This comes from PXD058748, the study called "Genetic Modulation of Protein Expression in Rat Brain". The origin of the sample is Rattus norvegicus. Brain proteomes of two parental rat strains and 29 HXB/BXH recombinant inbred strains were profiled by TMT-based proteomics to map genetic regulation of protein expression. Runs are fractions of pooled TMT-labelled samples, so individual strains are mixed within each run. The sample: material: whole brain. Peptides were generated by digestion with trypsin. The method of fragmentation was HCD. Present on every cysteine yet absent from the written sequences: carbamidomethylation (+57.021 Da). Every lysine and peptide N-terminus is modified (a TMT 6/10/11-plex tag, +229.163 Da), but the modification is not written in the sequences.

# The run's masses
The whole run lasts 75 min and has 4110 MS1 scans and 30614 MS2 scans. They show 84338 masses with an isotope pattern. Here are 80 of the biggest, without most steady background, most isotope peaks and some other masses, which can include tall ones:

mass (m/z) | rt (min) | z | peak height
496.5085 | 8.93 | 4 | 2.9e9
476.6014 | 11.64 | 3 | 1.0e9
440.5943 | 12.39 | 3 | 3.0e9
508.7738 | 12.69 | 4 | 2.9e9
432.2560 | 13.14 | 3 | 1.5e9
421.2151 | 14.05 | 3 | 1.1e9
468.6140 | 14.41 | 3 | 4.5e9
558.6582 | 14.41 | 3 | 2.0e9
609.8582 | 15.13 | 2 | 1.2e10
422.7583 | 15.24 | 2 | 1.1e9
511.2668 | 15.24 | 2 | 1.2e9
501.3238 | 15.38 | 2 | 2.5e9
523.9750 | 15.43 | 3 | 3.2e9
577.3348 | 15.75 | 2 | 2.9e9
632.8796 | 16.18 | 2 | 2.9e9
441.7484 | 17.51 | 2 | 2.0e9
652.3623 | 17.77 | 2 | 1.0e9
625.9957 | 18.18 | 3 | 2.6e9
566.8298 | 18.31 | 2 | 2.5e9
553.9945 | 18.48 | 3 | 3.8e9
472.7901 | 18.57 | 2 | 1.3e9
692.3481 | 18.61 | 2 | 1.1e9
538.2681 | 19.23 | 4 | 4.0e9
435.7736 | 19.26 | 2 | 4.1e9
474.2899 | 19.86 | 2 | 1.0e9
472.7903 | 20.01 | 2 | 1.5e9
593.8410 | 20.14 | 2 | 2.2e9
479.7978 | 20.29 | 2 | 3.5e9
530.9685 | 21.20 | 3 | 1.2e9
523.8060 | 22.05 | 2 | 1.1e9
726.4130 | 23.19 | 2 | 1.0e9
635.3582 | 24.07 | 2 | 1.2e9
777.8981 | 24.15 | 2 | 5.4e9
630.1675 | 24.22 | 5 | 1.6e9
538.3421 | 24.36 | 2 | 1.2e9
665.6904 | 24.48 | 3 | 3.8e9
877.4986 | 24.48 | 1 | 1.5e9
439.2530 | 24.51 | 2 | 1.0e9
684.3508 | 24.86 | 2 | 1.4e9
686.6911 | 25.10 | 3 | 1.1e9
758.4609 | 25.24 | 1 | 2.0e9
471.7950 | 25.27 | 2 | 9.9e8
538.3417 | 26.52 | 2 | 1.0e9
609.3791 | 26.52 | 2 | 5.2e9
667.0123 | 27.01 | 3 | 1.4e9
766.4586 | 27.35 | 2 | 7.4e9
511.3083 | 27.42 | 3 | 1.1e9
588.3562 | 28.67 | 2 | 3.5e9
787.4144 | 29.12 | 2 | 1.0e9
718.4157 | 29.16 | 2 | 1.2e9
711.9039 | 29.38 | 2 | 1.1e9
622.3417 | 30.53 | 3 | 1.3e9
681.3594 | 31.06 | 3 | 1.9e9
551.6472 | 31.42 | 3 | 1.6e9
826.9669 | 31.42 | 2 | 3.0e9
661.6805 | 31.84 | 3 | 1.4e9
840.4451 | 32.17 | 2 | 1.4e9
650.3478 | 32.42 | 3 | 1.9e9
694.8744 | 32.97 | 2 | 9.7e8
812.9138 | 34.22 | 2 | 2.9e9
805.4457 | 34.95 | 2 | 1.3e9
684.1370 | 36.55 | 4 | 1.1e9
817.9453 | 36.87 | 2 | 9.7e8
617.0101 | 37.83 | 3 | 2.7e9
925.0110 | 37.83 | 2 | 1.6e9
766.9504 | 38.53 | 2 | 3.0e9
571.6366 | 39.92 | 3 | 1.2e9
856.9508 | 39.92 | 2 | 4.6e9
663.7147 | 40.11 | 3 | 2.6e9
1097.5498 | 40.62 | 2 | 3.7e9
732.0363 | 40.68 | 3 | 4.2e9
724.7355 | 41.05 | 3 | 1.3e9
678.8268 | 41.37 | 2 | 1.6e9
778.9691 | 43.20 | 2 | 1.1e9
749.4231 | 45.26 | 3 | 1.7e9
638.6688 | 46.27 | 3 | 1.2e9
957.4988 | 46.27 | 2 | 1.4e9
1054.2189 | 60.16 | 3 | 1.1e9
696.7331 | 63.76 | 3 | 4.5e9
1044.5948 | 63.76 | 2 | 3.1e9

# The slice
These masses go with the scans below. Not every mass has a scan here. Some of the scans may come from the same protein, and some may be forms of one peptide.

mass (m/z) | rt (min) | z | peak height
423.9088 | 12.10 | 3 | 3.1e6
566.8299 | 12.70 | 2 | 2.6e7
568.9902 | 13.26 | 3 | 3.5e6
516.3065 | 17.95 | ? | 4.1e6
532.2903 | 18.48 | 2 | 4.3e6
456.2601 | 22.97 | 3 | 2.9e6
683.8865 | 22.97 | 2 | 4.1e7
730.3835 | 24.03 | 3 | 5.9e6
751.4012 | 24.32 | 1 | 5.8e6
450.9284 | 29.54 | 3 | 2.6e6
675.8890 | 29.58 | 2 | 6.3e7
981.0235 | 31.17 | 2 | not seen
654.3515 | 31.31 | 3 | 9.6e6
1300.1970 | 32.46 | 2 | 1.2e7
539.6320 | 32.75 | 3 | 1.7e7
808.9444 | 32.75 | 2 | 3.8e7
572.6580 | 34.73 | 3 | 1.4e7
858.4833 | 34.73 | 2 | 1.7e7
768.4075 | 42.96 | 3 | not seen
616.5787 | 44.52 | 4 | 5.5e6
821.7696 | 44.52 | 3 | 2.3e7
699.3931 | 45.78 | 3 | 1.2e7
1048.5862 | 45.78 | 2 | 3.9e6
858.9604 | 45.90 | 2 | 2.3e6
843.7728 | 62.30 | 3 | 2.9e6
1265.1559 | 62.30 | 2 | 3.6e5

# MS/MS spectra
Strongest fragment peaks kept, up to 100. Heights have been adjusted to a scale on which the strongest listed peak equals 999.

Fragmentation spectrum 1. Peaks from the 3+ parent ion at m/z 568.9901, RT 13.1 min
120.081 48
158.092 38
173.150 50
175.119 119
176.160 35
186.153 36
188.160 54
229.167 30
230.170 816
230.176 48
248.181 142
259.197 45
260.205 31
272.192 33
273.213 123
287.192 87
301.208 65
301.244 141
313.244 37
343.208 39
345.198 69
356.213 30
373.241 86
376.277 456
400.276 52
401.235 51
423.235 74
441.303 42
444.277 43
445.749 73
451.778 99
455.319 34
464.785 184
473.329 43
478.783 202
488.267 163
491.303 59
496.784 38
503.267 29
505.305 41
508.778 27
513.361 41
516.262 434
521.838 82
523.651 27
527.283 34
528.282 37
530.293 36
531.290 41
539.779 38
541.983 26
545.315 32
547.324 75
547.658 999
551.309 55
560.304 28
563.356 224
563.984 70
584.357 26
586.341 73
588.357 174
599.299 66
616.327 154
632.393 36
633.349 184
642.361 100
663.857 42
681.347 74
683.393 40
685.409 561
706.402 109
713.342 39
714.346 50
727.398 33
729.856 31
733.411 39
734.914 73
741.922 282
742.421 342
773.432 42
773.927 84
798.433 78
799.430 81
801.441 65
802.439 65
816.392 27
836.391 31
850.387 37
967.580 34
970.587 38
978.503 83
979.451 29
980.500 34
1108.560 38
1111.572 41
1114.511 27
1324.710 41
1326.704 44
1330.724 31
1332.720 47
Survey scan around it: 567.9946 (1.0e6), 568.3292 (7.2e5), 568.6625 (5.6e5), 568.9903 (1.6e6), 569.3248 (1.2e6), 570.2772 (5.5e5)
Suggested sequence: GNDM(ox)KPPDK [99%]
Assigned peaks:
ion	m/z
y1 +K	376.277
y2 +D	491.303
y3 +P	588.357
y4 +P	685.409
y4 2+	343.208
y5 2+ +K	521.838
b1 +G	287.192
b2 +N	401.235
b3 +D	516.262
b4-CH4SO	599.299
a1	259.197
a2	373.241
a3	488.267
precursor-CH4SO 3+	547.658
cleaved tag	230.170

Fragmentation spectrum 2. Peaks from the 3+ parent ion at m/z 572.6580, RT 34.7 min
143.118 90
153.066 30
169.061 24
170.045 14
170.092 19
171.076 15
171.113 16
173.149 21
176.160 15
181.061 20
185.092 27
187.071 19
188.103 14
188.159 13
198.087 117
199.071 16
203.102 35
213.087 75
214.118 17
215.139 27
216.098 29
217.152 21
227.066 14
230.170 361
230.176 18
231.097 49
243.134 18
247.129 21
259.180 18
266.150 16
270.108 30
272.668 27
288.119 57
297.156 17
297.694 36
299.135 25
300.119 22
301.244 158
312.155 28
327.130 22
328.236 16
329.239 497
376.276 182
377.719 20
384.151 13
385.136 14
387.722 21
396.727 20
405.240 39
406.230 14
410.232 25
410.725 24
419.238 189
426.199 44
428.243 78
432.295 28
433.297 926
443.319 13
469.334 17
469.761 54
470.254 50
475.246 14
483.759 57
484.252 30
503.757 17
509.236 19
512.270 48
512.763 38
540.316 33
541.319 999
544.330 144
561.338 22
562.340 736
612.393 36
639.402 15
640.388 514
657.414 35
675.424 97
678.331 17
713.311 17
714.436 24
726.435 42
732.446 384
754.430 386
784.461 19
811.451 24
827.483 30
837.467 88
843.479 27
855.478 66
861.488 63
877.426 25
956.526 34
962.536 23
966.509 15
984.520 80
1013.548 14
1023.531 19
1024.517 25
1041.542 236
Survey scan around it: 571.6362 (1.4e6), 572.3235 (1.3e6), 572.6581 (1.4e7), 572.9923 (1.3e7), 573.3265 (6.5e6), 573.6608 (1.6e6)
Suggested sequence: VPDVNTEGLEGK [99%]
Assigned peaks:
ion	m/z
y1 +K	376.276
y2 +G	433.297
y2 2+	217.152
y3 +E	562.340
y4 +L	675.424
y5 +G	732.446
y6 +E	861.488
y7 +T	962.536
b1 +V	329.239
b3 +PD	541.319
b4 +V	640.388
b5 +N	754.430
b6 +T	855.478
b7 +E	984.520
b8 +G	1041.542
y3-H2O	544.330
y3-H2O 2+	272.668
y4-H2O	657.414
y5-H2O	714.436
y6-H2O	843.479
b6-H2O	837.467
b7-H2O	966.509
b8-H2O	1023.531
b8-NH3	1024.517
a1	301.244
a4	612.393
a5	726.435
a6	827.483
a7	956.526
a8	1013.548
internal GL-CO	143.118
internal EG-H2O	169.061
internal GL	171.113
internal PD-CO	185.092
internal EG	187.071
internal NT-CO	188.103
internal NT-H2O	198.087
internal TE-CO	203.102
internal PD	213.087
internal VN	214.118
internal LE-CO	215.139
internal NT	216.098
internal TE	231.097
internal LE	243.134
internal TEG-H2O	270.108
internal TEG	288.119
internal PDV	312.155
internal PDVN	426.199
cleaved tag	230.170

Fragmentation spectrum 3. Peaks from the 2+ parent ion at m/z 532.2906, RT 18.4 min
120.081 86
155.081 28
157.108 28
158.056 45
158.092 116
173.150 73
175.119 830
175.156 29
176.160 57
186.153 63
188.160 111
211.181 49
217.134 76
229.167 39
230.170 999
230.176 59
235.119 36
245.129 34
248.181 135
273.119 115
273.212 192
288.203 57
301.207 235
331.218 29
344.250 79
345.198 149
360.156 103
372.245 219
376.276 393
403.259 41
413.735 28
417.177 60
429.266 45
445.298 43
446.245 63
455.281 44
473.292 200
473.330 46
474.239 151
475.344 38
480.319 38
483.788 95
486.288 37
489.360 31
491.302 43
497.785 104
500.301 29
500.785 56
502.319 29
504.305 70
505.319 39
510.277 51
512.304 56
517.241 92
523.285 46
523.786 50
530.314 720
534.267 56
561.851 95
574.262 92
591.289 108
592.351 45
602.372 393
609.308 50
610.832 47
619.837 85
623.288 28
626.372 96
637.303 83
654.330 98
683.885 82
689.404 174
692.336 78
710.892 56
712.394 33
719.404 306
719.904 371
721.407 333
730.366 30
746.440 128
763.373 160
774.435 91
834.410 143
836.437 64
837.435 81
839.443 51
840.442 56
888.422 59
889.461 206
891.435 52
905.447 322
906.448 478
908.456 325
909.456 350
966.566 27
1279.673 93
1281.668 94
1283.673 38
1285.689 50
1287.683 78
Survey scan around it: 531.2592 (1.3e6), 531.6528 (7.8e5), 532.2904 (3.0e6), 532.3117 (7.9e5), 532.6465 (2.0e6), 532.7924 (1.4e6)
Suggested sequence: AATGPFDR [99%]
Assigned peaks:
ion	m/z
y1 +R	175.119
y4 +PFD	534.267
y5 +G	591.289
y6 +T	692.336
y7 +A	763.373
b1 +A	301.207
b2 +A	372.245
b3 +T	473.292
b4 +G	530.314
b6 +PF	774.435
b7 +D	889.461
y1-H2O	157.108
y1-NH3	158.092
y2-NH3	273.119
y4-NH3	517.241
y5-NH3	574.262
b3-H2O	455.281
b4-H2O	512.304
a1	273.212
a2	344.250
a3	445.298
a4	502.319
a6	746.440
precursor-H2O 2+	523.285
internal PFD	360.156
internal GPFD	417.177
immonium F	120.081
cleaved tag	230.170
precursor-H2O 2+ M+1	523.786

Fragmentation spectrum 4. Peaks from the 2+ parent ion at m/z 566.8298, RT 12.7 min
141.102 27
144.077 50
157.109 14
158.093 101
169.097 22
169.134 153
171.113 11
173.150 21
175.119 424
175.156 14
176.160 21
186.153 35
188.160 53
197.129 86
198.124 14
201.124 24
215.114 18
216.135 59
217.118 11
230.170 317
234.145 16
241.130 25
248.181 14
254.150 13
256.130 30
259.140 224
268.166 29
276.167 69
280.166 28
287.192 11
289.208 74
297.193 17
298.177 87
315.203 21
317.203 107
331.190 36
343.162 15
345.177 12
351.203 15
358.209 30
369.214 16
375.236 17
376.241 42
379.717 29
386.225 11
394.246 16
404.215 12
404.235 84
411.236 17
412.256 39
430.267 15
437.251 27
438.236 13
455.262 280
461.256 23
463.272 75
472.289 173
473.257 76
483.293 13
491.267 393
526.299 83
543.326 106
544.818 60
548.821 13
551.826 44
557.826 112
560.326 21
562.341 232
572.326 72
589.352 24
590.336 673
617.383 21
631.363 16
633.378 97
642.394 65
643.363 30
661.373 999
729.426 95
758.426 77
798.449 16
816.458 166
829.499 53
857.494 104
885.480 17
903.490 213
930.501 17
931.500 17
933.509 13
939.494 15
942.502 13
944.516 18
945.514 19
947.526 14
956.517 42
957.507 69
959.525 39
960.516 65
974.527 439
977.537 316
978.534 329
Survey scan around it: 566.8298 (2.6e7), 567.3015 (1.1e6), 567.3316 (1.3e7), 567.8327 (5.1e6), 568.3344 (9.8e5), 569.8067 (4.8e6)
Suggested sequence: SSSVAPVTR [99%]
Assigned peaks:
ion	m/z
y1 +R	175.119
y2 +T	276.167
y3 +V	375.236
y4 +P	472.289
y5 +A	543.326
y6 +V	642.394
y7 +S	729.426
y8 +S	816.458
b1 +S	317.203
b2 +S	404.235
b3 +S	491.267
b4 +V	590.336
b5 +A	661.373
b6 +P	758.426
b7 +V	857.494
y1-H2O	157.109
y1-NH3	158.093
y2-NH3	259.140
y3-NH3	358.209
y4-NH3	455.262
y5-NH3	526.299
y8-H2O	798.449
b2-H2O	386.225
b3-H2O	473.257
b4-H2O	572.326
b5-H2O	643.363
a1	289.208
a2	376.241
a3	463.272
a4	562.341
a5	633.378
a7	829.499
precursor-H2O 2+	557.826
internal AP-CO	141.102
internal AP	169.097
internal PV-CO	169.134
internal VA	171.113
internal PV	197.129
internal VT	201.124
internal VAP	268.166
internal PVT-H2O	280.166
internal PVT	298.177
internal SSVA	345.177
internal APVT	369.214
cleaved tag	230.170

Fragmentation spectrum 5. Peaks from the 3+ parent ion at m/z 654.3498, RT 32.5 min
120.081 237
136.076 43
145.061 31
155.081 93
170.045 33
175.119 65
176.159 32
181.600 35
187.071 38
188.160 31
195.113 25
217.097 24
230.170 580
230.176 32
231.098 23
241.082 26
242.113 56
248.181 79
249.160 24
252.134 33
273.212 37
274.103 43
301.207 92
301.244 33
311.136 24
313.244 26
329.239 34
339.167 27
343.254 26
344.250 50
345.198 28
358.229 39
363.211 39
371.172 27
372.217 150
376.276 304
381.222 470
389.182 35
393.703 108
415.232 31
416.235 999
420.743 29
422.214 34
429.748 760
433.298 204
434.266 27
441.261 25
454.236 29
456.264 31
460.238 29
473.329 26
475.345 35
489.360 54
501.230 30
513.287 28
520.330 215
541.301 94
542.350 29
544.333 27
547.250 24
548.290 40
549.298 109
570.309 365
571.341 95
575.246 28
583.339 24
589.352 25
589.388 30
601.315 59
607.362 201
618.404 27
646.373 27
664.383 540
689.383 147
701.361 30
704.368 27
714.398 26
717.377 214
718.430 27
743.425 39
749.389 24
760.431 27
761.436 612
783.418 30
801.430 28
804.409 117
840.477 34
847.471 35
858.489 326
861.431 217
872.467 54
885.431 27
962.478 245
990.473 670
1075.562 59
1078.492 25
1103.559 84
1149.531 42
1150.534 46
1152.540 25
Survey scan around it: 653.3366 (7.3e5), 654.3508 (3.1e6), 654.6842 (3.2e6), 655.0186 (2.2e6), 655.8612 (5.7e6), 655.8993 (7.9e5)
Suggested sequence: ADPGFSGELPPGSSGK [99%]
Assigned peaks:
ion	m/z
y1 +K	376.276
y2 +G	433.298
y3 +S	520.330
y4 +S	607.362
y5 +G	664.383
y6 +P	761.436
y6 2+	381.222
y7 +P	858.489
y7 2+	429.748
b1 +A	301.207
b2 +D	416.235
b3 +P	513.287
b4 +G	570.309
b5 +F	717.377
b6 +S	804.409
b7 +G	861.431
b8 +E	990.473
b9 +L	1103.559
y4-H2O	589.352
y5-H2O	646.373
y6-H2O	743.425
y6-H2O 2+	372.217
y7-H2O	840.477
y7-H2O 2+	420.743
a1	273.212
a5	689.383
a8	962.478
a9	1075.562
internal SG	145.061
internal PG	155.081
internal GE	187.071
internal PP	195.113
internal PGS	242.113
internal PPG	252.134
internal SGE	274.103
internal PPGS	339.167
internal PGFS	389.182
internal PGFSGE	575.246
immonium F	120.081
cleaved tag	230.170

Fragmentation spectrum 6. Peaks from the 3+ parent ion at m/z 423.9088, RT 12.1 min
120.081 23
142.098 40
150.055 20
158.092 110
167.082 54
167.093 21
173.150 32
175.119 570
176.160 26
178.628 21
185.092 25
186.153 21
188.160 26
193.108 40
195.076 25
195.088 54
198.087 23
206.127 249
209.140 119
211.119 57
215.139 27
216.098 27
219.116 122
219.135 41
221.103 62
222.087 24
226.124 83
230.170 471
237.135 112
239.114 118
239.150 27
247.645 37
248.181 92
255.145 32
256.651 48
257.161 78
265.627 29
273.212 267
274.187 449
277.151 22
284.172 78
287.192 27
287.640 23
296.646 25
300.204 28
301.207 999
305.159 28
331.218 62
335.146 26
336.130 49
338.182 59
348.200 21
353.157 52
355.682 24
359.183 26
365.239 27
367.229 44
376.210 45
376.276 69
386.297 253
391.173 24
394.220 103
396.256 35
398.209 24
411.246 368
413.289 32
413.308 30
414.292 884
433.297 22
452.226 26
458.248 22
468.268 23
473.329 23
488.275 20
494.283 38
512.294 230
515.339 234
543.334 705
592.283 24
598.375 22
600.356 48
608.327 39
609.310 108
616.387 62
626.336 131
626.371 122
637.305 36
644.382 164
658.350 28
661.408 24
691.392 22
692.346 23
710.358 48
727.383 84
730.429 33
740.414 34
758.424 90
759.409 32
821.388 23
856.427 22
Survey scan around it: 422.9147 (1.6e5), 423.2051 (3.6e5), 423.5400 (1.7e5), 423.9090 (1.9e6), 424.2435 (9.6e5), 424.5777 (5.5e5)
Suggested sequence: ALETNTHVR [99%]
Assigned peaks:
ion	m/z
y1 +R	175.119
y2 +V	274.187
y3 +H	411.246
y3 2+	206.127
y4 +T	512.294
y4 2+	256.651
y5 +N	626.336
y6 +T	727.383
y7 +E	856.427
b1 +A	301.207
b2 +L	414.292
b3 +E	543.334
b4 +T	644.382
b5 +N	758.424
y1-NH3	158.092
y2-NH3	257.161
y3-NH3	394.220
y4-H2O	494.283
y4-H2O 2+	247.645
y5-H2O	608.327
y5-NH3	609.310
y5-NH3 2+	305.159
y6-NH3	710.358
y6-NH3 2+	355.682
b4-H2O	626.371
b5-H2O	740.414
a1	273.212
a2	386.297
a3	515.339
a4	616.387
a5	730.429
internal TN-H2O	198.087
internal HV-CO	209.140
internal TH-CO	211.119
internal TN	216.098
internal TH-H2O	221.103
internal HV	237.135
internal TH	239.114
internal NTH-H2O	335.146
internal THV	338.182
internal NTH	353.157
internal NTHV	452.226
cleaved tag	230.170

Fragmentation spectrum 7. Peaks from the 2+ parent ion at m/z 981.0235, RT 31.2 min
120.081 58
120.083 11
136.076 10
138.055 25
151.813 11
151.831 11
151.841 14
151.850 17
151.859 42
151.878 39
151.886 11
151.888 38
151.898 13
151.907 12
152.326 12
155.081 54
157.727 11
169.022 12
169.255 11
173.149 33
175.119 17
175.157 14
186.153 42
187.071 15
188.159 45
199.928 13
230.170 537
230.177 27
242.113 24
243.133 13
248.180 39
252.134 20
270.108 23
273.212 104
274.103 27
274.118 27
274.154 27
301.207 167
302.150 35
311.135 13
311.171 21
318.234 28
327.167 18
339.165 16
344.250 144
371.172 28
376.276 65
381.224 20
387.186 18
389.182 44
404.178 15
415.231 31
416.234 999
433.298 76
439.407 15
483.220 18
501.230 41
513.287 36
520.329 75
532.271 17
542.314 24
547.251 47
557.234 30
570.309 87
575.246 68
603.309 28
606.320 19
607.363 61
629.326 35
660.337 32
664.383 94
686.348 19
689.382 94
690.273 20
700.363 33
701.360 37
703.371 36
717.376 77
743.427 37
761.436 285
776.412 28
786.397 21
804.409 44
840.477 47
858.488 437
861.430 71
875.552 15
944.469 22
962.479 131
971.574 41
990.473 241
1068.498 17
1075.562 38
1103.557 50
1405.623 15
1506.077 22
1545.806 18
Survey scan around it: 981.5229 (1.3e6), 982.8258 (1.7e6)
The same neutral mass as scan 5, in a different charge state. Shared peaks include that scan's b9, y1, y2, y3, y4, y5, y6 and y7.
Suggested sequence: ADPGFSGELPPGSSGK [99%]
Assigned peaks:
ion	m/z
y1 +K	376.276
y2 +G	433.298
y3 +S	520.329
y4 +S	607.363
y5 +G	664.383
y6 +P	761.436
y7 +P	858.488
y8 +L	971.574
y14	1545.806
b1 +A	301.207
b2 +D	416.234
b3 +P	513.287
b4 +G	570.309
b5 +F	717.376
b6 +S	804.409
b7 +G	861.430
b8 +E	990.473
b9 +L	1103.557
y6-H2O	743.427
y7-H2O	840.477
b6-H2O	786.397
a1	273.212
a4	542.314
a5	689.382
a6	776.412
a8	962.479
a9	1075.562
internal PG	155.081
internal GE	187.071
internal PGS	242.113
internal EL	243.133
internal PPG	252.134
internal DPG	270.108
internal SGE	274.103
internal PGF	302.150
internal PPGS	339.165
internal SGEL	387.186
internal PGFS	389.182
internal PPGSSG	483.220
internal PGFSGE	575.246
immonium F	120.081
cleaved tag	230.170

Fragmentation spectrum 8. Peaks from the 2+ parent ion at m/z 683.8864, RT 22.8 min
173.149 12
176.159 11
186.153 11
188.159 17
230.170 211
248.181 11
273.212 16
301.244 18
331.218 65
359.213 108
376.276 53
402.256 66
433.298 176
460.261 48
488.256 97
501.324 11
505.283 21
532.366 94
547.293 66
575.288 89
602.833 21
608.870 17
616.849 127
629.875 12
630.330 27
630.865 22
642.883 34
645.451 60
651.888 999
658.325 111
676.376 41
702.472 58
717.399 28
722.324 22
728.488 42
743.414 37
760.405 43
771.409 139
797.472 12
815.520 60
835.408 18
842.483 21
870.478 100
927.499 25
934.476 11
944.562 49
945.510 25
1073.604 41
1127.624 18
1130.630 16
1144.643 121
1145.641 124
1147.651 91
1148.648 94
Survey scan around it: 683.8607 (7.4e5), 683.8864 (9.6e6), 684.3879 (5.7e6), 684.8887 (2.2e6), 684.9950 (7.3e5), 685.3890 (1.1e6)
Suggested sequence: EESM(ox)LVGK [99%]
Assigned peaks:
ion	m/z
y1 +K	376.276
y2 +G	433.298
y3 +V	532.366
y4 +L	645.451
b1 +E	359.213
b2 +E	488.256
b3 +S	575.288
b4 +M(ox)	722.324
b5 +L	835.408
b6 +V	934.476
y5-CH4SO	728.488
y6-CH4SO	815.520
y7-CH4SO	944.562
b4-CH4SO	658.325
b5-CH4SO	771.409
b6-CH4SO	870.478
b7-CH4SO	927.499
a1	331.218
a2	460.261
a3	547.293
precursor-CH4SO 2+	651.888
cleaved tag	230.170

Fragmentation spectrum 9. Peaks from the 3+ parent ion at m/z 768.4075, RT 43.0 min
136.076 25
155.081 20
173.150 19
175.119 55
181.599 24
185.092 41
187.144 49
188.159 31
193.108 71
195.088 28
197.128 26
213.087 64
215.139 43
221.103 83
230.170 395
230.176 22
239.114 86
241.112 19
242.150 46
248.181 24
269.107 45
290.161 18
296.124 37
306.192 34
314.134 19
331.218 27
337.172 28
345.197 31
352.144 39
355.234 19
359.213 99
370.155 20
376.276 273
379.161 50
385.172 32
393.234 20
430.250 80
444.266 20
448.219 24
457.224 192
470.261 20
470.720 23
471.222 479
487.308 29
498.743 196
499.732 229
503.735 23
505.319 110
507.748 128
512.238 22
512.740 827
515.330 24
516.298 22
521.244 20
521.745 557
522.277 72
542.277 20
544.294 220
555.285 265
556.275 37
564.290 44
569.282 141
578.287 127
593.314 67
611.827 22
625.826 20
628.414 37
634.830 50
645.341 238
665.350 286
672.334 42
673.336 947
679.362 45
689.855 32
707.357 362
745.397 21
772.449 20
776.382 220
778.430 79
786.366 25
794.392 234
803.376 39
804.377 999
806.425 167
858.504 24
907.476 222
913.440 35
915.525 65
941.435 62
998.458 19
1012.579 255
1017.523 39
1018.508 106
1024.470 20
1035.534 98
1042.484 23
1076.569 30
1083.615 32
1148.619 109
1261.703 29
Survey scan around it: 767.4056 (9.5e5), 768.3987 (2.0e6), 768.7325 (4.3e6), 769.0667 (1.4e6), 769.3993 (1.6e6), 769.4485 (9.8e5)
Suggested sequence: YEANVPDTTAPGTELLQVR [90%]
Assigned peaks:
ion	m/z
y1 +R	175.119
y4 +LQV	515.330
y5 +L	628.414
y7 +TE	858.504
y8 +G	915.525
y9 +P	1012.579
y10 +A	1083.615
b1 +Y	393.234
b2 +E	522.277
b3 +A	593.314
b4 +N	707.357
b5 +V	806.425
b7 +PD	1018.508
a4	679.362
a5	778.430
immonium Y	136.076
cleaved tag	230.170
Probable co-eluting peptide: EANEMHTLLQLECEK, charge 3, m/z 768.40; its peaks: y1 376.276, b2 430.250, y2 505.319, b3 544.294, y3 665.350, b4 673.336, y4 794.392, b5 804.377, y5 907.476, b6 941.435, y6 1035.534, b7 1042.484, y7 1148.619, y8 1261.703

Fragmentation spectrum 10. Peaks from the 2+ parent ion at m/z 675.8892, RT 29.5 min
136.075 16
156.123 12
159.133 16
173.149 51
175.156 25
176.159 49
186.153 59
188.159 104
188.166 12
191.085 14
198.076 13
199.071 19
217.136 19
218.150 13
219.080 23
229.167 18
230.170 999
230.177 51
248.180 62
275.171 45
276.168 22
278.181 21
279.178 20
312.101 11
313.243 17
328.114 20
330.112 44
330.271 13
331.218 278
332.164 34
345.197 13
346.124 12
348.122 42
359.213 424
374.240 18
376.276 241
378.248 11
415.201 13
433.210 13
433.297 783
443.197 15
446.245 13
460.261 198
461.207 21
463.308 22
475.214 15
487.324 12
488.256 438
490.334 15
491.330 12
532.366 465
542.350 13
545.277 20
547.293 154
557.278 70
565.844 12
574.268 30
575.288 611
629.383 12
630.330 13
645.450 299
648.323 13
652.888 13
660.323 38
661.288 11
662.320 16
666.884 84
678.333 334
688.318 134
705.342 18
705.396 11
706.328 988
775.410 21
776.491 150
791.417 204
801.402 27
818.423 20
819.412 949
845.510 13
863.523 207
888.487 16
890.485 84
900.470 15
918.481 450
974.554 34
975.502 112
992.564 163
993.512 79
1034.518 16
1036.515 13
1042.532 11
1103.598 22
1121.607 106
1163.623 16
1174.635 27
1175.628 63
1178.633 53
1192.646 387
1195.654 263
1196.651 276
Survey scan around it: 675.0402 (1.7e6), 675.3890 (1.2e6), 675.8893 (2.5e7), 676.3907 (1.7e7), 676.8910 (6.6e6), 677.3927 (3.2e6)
Relative to scan 8, the neutral mass is about 15.99 Da lighter. Shared peaks include that scan's b1, b2, b3, y1, y2, y3 and y4. Moved by the same mass: that scan's b4 to 706.328, b5 to 819.412, b6 to 918.481.
Suggested sequence: EESMLVGK [99%]
Assigned peaks:
ion	m/z
y1 +K	376.276
y2 +G	433.297
y3 +V	532.366
y4 +L	645.450
y5 +M	776.491
y6 +S	863.523
y7 +E	992.564
b1 +E	359.213
b2 +E	488.256
b3 +S	575.288
b4 +M	706.328
b5 +L	819.412
b6 +V	918.481
b7 +G	975.502
y6-H2O	845.510
y7-H2O	974.554
b3-H2O	557.278
b4-H2O	688.318
b5-H2O	801.402
b6-H2O	900.470
a1	331.218
a2	460.261
a3	547.293
a4	678.333
a5	791.417
a6	890.485
precursor-H2O 2+	666.884
internal SM-CO	191.085
internal SM	219.080
internal ESM-H2O	330.112
internal SML	332.164
internal ESM	348.122
internal ESML	461.207
cleaved tag	230.170

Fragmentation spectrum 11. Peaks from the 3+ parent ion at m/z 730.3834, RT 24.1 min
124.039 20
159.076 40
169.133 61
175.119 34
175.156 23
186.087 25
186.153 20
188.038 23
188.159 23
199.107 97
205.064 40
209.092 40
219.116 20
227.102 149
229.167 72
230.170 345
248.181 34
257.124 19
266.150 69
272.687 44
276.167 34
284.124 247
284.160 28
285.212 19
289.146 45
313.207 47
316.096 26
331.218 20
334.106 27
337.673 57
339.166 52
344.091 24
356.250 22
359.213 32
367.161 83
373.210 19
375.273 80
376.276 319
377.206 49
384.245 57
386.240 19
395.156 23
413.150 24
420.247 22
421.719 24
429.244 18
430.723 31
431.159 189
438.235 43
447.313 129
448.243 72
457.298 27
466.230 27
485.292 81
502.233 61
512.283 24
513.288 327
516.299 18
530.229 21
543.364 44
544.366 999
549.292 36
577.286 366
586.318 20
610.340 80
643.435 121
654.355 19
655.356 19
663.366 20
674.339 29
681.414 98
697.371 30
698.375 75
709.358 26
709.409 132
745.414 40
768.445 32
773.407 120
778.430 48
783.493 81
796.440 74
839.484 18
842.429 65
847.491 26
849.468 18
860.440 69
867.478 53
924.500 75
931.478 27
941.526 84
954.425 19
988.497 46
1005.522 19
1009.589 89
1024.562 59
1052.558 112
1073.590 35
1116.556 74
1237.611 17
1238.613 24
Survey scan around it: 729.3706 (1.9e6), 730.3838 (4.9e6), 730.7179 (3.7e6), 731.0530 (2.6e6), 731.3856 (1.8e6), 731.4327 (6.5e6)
Suggested sequence: M(ox)AEPVSAGQPEGM(ox)VPAK [99%]
Assigned peaks:
ion	m/z
y1 +K	376.276
y2 +A	447.313
y3 +P	544.366
y3 2+	272.687
y4 +V	643.435
y6 +GM(ox)	847.491
y8 +PE	1073.590
b1 +M(ox)	377.206
b2 +A	448.243
b3 +E	577.286
b4 +P	674.339
b5 +V	773.407
b6 +S	860.440
b7 +A	931.478
b8 +G	988.497
b9 +Q	1116.556
y6-CH4SO	783.493
y8-CH4SO	1009.589
b2-CH4SO	384.245
b3-CH4SO	513.288
b4-CH4SO	610.340
b5-CH4SO	709.409
b6-CH4SO	796.440
b6-H2O	842.429
b7-CH4SO	867.478
b8-CH4SO	924.500
b9-CH4SO	1052.558
a2	420.247
a3	549.292
a5	745.414
internal AGQ	257.124
internal PVS-H2O	266.150
internal PEG	284.124
internal PVS	284.160
internal EGM(ox)-H2O	316.096
internal EGM(ox)	334.106
internal PEGM(ox)	431.159
internal PEGM(ox)V	530.229
cleaved tag	230.170

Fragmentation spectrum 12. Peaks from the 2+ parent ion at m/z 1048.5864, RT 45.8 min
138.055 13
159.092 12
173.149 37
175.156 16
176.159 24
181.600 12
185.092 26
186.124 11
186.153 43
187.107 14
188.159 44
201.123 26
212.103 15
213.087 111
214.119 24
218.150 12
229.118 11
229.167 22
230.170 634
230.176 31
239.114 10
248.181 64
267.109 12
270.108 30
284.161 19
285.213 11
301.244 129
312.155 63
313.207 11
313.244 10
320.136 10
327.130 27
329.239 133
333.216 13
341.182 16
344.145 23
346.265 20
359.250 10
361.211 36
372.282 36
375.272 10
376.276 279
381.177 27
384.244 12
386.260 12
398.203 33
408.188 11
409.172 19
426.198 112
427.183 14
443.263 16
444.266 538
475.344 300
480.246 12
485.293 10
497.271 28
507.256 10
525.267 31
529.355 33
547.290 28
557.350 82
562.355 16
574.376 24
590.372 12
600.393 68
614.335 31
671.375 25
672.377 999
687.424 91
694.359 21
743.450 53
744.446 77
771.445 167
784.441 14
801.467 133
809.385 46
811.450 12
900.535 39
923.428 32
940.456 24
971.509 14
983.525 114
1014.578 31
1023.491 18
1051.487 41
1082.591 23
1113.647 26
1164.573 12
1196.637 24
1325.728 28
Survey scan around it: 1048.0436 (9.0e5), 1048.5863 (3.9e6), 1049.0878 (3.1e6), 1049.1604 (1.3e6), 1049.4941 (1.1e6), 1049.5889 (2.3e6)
Suggested sequence: VDIDVPDVNVGGPDVK [99%]
Assigned peaks:
ion	m/z
y1 +K	376.276
y2 +V	475.344
y3 +D	590.372
y4 +P	687.424
y5 +G	744.446
y6 +G	801.467
y7 +V	900.535
y8 +N	1014.578
y9 +V	1113.647
y11 +PD	1325.728
b1 +V	329.239
b2 +D	444.266
b3 +I	557.350
b4 +D	672.377
b5 +V	771.445
b7 +PD	983.525
b8 +V	1082.591
b9 +N	1196.637
y1-NH3	359.250
y6-NH3	784.441
a1	301.244
a3	529.355
a5	743.450
internal PD-CO	185.092
internal VN-CO	186.124
internal DI-CO	201.123
internal GGP	212.103
internal PD	213.087
internal VN	214.119
internal DI	229.118
internal GPD	270.108
internal DVP	312.155
internal GGPD	327.130
internal DID	344.145
internal PDVN	426.198
internal DVPD	427.183
internal PDVNV	525.267
cleaved tag	230.170

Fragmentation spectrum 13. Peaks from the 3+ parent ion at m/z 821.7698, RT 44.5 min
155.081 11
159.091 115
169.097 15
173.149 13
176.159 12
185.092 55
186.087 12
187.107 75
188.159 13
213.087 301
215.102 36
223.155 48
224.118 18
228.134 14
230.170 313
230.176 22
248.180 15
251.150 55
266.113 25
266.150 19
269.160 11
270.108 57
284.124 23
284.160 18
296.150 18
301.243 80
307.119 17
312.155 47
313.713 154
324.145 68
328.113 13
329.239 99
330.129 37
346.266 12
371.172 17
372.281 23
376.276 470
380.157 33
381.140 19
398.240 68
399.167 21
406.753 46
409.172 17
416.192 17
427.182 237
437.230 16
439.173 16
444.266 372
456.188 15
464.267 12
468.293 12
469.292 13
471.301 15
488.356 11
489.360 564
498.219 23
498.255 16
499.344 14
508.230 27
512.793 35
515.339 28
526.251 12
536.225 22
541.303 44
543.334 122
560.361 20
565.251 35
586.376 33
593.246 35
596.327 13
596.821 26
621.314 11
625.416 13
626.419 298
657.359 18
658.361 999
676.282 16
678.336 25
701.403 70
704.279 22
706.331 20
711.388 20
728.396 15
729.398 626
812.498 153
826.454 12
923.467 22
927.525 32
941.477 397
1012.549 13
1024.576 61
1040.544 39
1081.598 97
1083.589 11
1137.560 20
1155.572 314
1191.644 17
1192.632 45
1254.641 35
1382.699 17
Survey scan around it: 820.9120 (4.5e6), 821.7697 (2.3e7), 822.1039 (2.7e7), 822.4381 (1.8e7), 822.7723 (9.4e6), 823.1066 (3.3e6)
Suggested sequence: VDVDAPDVDVQGPDWHLK [99%]
Assigned peaks:
ion	m/z
y1 +K	376.276
y2 +L	489.360
y3 +H	626.419
y3 2+	313.713
y4 +W	812.498
y4 2+	406.753
y5 +D	927.525
y5 2+	464.267
y6 +P	1024.576
y6 2+	512.793
y7 +G	1081.598
y7 2+	541.303
b1 +V	329.239
b2 +D	444.266
b3 +V	543.334
b4 +D	658.361
b5 +A	729.398
b6 +P	826.454
b7 +D	941.477
b8 +V	1040.544
b9 +D	1155.572
b10 +V	1254.641
b11 +Q	1382.699
y4-NH3 2+	398.240
y8-H2O	1191.644
y8-NH3	1192.632
y8-H2O 2+	596.327
y8-NH3 2+	596.821
b5-H2O	711.388
b7-H2O	923.467
b9-H2O	1137.560
a1	301.243
a3	515.339
a5	701.403
a8	1012.549
internal GP	155.081
internal AP	169.097
internal PD-CO	185.092
internal QG	186.087
internal DV-CO	187.107
internal PD	213.087
internal DV	215.102
internal HL-CO	223.155
internal VQ	228.134
internal HL	251.150
internal GPD	270.108
internal DAP	284.124
internal WH-CO	296.150
internal PDV	312.155
internal WH	324.145
internal DVD	330.129
internal PDW	399.167
internal PDVD	427.182
internal WHL	437.230
internal DWH	439.173
internal GPDW	456.188
internal PDVDV	526.251
internal PDWH	536.225
immonium W	159.091
cleaved tag	230.170

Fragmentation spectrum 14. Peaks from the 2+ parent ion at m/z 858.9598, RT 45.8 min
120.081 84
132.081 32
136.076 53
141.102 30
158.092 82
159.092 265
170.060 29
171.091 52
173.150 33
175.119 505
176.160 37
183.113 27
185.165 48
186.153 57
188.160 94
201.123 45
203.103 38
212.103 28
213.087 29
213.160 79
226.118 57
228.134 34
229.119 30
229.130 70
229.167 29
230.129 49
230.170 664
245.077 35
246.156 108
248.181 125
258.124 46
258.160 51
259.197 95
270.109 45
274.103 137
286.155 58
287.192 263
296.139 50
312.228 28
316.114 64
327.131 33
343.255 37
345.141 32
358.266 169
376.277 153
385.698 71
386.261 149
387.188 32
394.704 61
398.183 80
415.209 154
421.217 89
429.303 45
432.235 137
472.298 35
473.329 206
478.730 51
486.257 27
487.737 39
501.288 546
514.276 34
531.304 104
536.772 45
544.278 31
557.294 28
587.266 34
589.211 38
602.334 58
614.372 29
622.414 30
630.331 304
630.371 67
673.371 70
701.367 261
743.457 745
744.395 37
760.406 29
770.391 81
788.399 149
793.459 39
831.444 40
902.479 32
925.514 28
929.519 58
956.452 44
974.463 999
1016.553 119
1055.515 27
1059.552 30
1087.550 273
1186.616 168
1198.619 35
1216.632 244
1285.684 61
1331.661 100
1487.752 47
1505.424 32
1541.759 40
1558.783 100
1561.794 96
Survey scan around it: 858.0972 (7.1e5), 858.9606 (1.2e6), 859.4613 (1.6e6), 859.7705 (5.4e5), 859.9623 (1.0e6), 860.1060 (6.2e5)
Suggested sequence: GVDEASADLVVWAR [99%]
Assigned peaks:
ion	m/z
y1 +R	175.119
y2 +A	246.156
y3 +W	432.235
y4 +V	531.304
y5 +V	630.371
y6 +L	743.457
y8 +AD	929.519
y9 +S	1016.553
y11 +EA	1216.632
y12 +D	1331.661
b1 +G	287.192
b2 +V	386.261
b3 +D	501.288
b4 +E	630.331
b5 +A	701.367
b6 +S	788.399
b8 +AD	974.463
b9 +L	1087.550
b10 +V	1186.616
b11 +V	1285.684
y1-NH3	158.092
y2-NH3	229.130
y3-NH3	415.209
y4-NH3	514.276
y11-H2O	1198.619
b6-H2O	770.391
b8-H2O	956.452
a1	259.197
a2	358.266
a4	602.334
a5	673.371
a6	760.406
a9	1059.552
internal LV-CO	185.165
internal DL-CO	201.123
internal LV	213.160
internal DL	229.119
internal WA-CO	230.129
internal DE	245.077
internal WA	258.124
internal VW-CO	258.160
internal SAD	274.103
internal VW	286.155
internal LVV	312.228
internal DEA	316.114
internal ASAD	345.141
internal SADL	387.188
immonium W	159.092
cleaved tag	230.170

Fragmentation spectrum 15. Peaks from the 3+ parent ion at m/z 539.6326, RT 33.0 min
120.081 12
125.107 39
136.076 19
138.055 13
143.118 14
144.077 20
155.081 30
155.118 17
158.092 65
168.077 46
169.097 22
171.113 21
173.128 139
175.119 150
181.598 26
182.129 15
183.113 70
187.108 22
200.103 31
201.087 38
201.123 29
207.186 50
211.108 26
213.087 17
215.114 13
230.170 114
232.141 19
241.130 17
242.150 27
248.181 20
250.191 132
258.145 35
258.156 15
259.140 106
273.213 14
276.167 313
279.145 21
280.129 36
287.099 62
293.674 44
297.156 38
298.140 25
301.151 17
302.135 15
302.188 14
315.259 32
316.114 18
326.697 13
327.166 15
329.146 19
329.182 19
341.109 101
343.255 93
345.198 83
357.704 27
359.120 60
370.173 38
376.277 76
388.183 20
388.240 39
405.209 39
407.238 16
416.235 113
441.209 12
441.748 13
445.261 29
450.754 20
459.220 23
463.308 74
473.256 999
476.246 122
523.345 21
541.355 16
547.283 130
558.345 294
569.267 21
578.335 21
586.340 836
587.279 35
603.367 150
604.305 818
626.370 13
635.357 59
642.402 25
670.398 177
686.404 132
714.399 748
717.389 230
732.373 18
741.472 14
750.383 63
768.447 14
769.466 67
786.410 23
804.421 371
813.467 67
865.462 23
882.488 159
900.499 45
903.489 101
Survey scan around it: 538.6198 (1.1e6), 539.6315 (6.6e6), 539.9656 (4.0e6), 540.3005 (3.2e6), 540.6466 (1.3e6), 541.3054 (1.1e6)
Suggested sequence: DAGLQVSLGAAETR [99%]
Assigned peaks:
ion	m/z
y1 +R	175.119
y2 +T	276.167
y3 +E	405.209
y4 +A	476.246
y5 +A	547.283
y6 +G	604.305
y7 +L	717.389
y8 +S	804.421
y9 +V	903.489
b1 +D	345.198
b2 +A	416.235
b3 +G	473.256
b4 +L	586.340
b5 +Q	714.399
b6 +V	813.467
b7 +S	900.499
y1-NH3	158.092
y2-H2O	258.156
y2-NH3	259.140
y3-NH3	388.183
y4-NH3	459.220
y6-NH3	587.279
y8-H2O	786.410
b7-H2O	882.488
a2	388.240
a3	445.261
a4	558.345
a5	686.404
internal GL-CO	143.118
internal VS-H2O	169.097
internal GL	171.113
internal SL-CO	173.128
internal SL-H2O	183.113
internal VS	187.108
internal GAA	200.103
internal AE	201.087
internal SL	201.123
internal LQ	242.150
internal SLG	258.145
internal AET	302.135
internal GAAE	329.146
internal SLGA	329.182
cleaved tag	230.170

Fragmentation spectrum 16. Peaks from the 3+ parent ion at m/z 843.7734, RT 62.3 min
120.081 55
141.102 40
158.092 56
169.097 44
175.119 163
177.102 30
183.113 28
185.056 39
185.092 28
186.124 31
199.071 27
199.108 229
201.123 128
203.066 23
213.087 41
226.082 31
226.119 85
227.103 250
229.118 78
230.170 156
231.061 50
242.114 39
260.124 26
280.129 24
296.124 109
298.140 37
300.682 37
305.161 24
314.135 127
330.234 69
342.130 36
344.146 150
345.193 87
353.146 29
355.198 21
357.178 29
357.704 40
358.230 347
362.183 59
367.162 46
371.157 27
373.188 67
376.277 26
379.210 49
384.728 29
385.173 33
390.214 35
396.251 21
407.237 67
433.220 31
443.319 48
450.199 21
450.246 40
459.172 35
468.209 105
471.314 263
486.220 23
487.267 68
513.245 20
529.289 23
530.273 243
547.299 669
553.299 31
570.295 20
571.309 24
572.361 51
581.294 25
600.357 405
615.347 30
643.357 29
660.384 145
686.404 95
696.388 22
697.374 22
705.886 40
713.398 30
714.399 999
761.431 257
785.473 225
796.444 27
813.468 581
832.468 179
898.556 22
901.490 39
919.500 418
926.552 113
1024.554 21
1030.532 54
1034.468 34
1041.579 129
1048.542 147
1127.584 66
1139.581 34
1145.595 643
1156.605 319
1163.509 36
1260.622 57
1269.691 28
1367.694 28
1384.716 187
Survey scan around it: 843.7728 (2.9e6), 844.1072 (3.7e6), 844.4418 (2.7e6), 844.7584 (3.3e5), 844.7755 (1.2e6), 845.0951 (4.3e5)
Suggested sequence: QLENVLDDLDPESATLPAGFR [99%]
Assigned peaks:
ion	m/z
y1 +R	175.119
y3 +GF	379.210
y4 +A	450.246
y5 +P	547.299
y6 +L	660.384
y7 +T	761.431
y8 +A	832.468
y9 +S	919.500
y10 +E	1048.542
y11 +P	1145.595
y12 +D	1260.622
b1 +Q	358.230
b2 +L	471.314
b3 +E	600.357
b4 +N	714.399
b5 +V	813.468
b6 +L	926.552
b7 +D	1041.579
b8 +D	1156.605
b9 +L	1269.691
b10 +D	1384.716
y1-NH3	158.092
y2-NH3	305.161
y3-NH3	362.183
y4-NH3	433.220
y5-NH3	530.273
y6-NH3	643.357
y9-H2O	901.490
y10-H2O	1030.532
y11-H2O	1127.584
b4-H2O	696.388
b4-NH3	697.374
b5-NH3	796.444
b7-NH3	1024.554
b8-NH3	1139.581
b10-NH3	1367.694
a1	330.234
a2	443.319
a3	572.361
a4	686.404
a5	785.473
a6	898.556
internal PA-CO	141.102
internal PA	169.097
internal DP-CO	185.092
internal PE-CO	199.108
internal LD-CO	201.123
internal DD-CO	203.066
internal DP	213.087
internal PAG	226.119
internal PE	227.103
internal LD	229.118
internal DD	231.061
internal SAT-H2O	242.114
internal SAT	260.124
internal PES-H2O	296.124
internal PES	314.135
internal DPE	342.130
internal LDD	344.146
internal LEN	357.178
internal PAGF	373.188
internal PESA	385.173
internal DDLD	459.172
internal PESAT	486.220
immonium F	120.081
cleaved tag	230.170

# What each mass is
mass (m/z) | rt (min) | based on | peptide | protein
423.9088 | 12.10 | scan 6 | ALETNTHVR | Tmod2
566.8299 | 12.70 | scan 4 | SSSVAPVTR | Sdk2
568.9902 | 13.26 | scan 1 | GNDM(ox)KPPDK | Gprin1
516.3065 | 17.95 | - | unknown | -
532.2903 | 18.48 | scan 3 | AATGPFDR | Tmod2
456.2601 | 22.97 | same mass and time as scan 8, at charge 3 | EESM(ox)LVGK | Gprin1
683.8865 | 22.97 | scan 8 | EESM(ox)LVGK | Gprin1
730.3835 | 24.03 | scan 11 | M(ox)AEPVSAGQPEGM(ox)VPAK | Gprin1
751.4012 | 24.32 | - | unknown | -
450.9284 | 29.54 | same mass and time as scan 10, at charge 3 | EESMLVGK | Gprin1
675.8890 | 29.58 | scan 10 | EESMLVGK | Gprin1
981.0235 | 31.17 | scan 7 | ADPGFSGELPPGSSGK | Gprin1
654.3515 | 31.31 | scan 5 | ADPGFSGELPPGSSGK | Gprin1
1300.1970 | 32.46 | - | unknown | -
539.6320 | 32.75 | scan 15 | DAGLQVSLGAAETR | Gprin1
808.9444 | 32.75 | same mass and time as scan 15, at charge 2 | DAGLQVSLGAAETR | Gprin1
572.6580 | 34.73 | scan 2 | VPDVNTEGLEGK | Ahnak
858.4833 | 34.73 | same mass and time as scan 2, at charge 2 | VPDVNTEGLEGK | Ahnak
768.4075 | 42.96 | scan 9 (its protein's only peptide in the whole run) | YEANVPDTTAPGTELLQVR | Fat2 (rests on one peptide)
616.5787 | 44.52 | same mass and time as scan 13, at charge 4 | VDVDAPDVDVQGPDWHLK | Ahnak
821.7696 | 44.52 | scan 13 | VDVDAPDVDVQGPDWHLK | Ahnak
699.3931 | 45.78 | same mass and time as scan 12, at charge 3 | VDIDVPDVNVGGPDVK | Ahnak
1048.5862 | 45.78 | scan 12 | VDIDVPDVNVGGPDVK | Ahnak
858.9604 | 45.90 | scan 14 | GVDEASADLVVWAR | Sdk2
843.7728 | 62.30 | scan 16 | QLENVLDDLDPESATLPAGFR | Tmod2
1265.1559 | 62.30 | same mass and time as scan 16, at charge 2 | QLENVLDDLDPESATLPAGFR | Tmod2

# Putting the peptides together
- Scans 1, 5, 7, 8, 10, 11 and 15: 5 peptides of G protein-regulated inducer of neurite outgrowth 1 (Gprin1, A0A8I6AJM0). These scans cover residues 124-131, 224-248, 312-328 and 758-771 of its 914 residues.
- Scans 2, 12 and 13: 3 peptides of AHNAK nucleoprotein (Ahnak, A0ABK0LFP9). These scans cover residues 947-958, 1259-1276 and 4091-4106 of its 5678 residues.
- Scans 3, 6 and 16: 3 peptides of Tropomodulin-2 (Tmod2, P70566). These scans cover residues 31-51, 59-66 and 221-229 of its 351 residues.
- Scans 4 and 14: 2 peptides of Sidekick cell adhesion molecule 2 (Sdk2, A0A0G2K999). These scans cover residues 293-301 and 485-498 of its 2175 residues.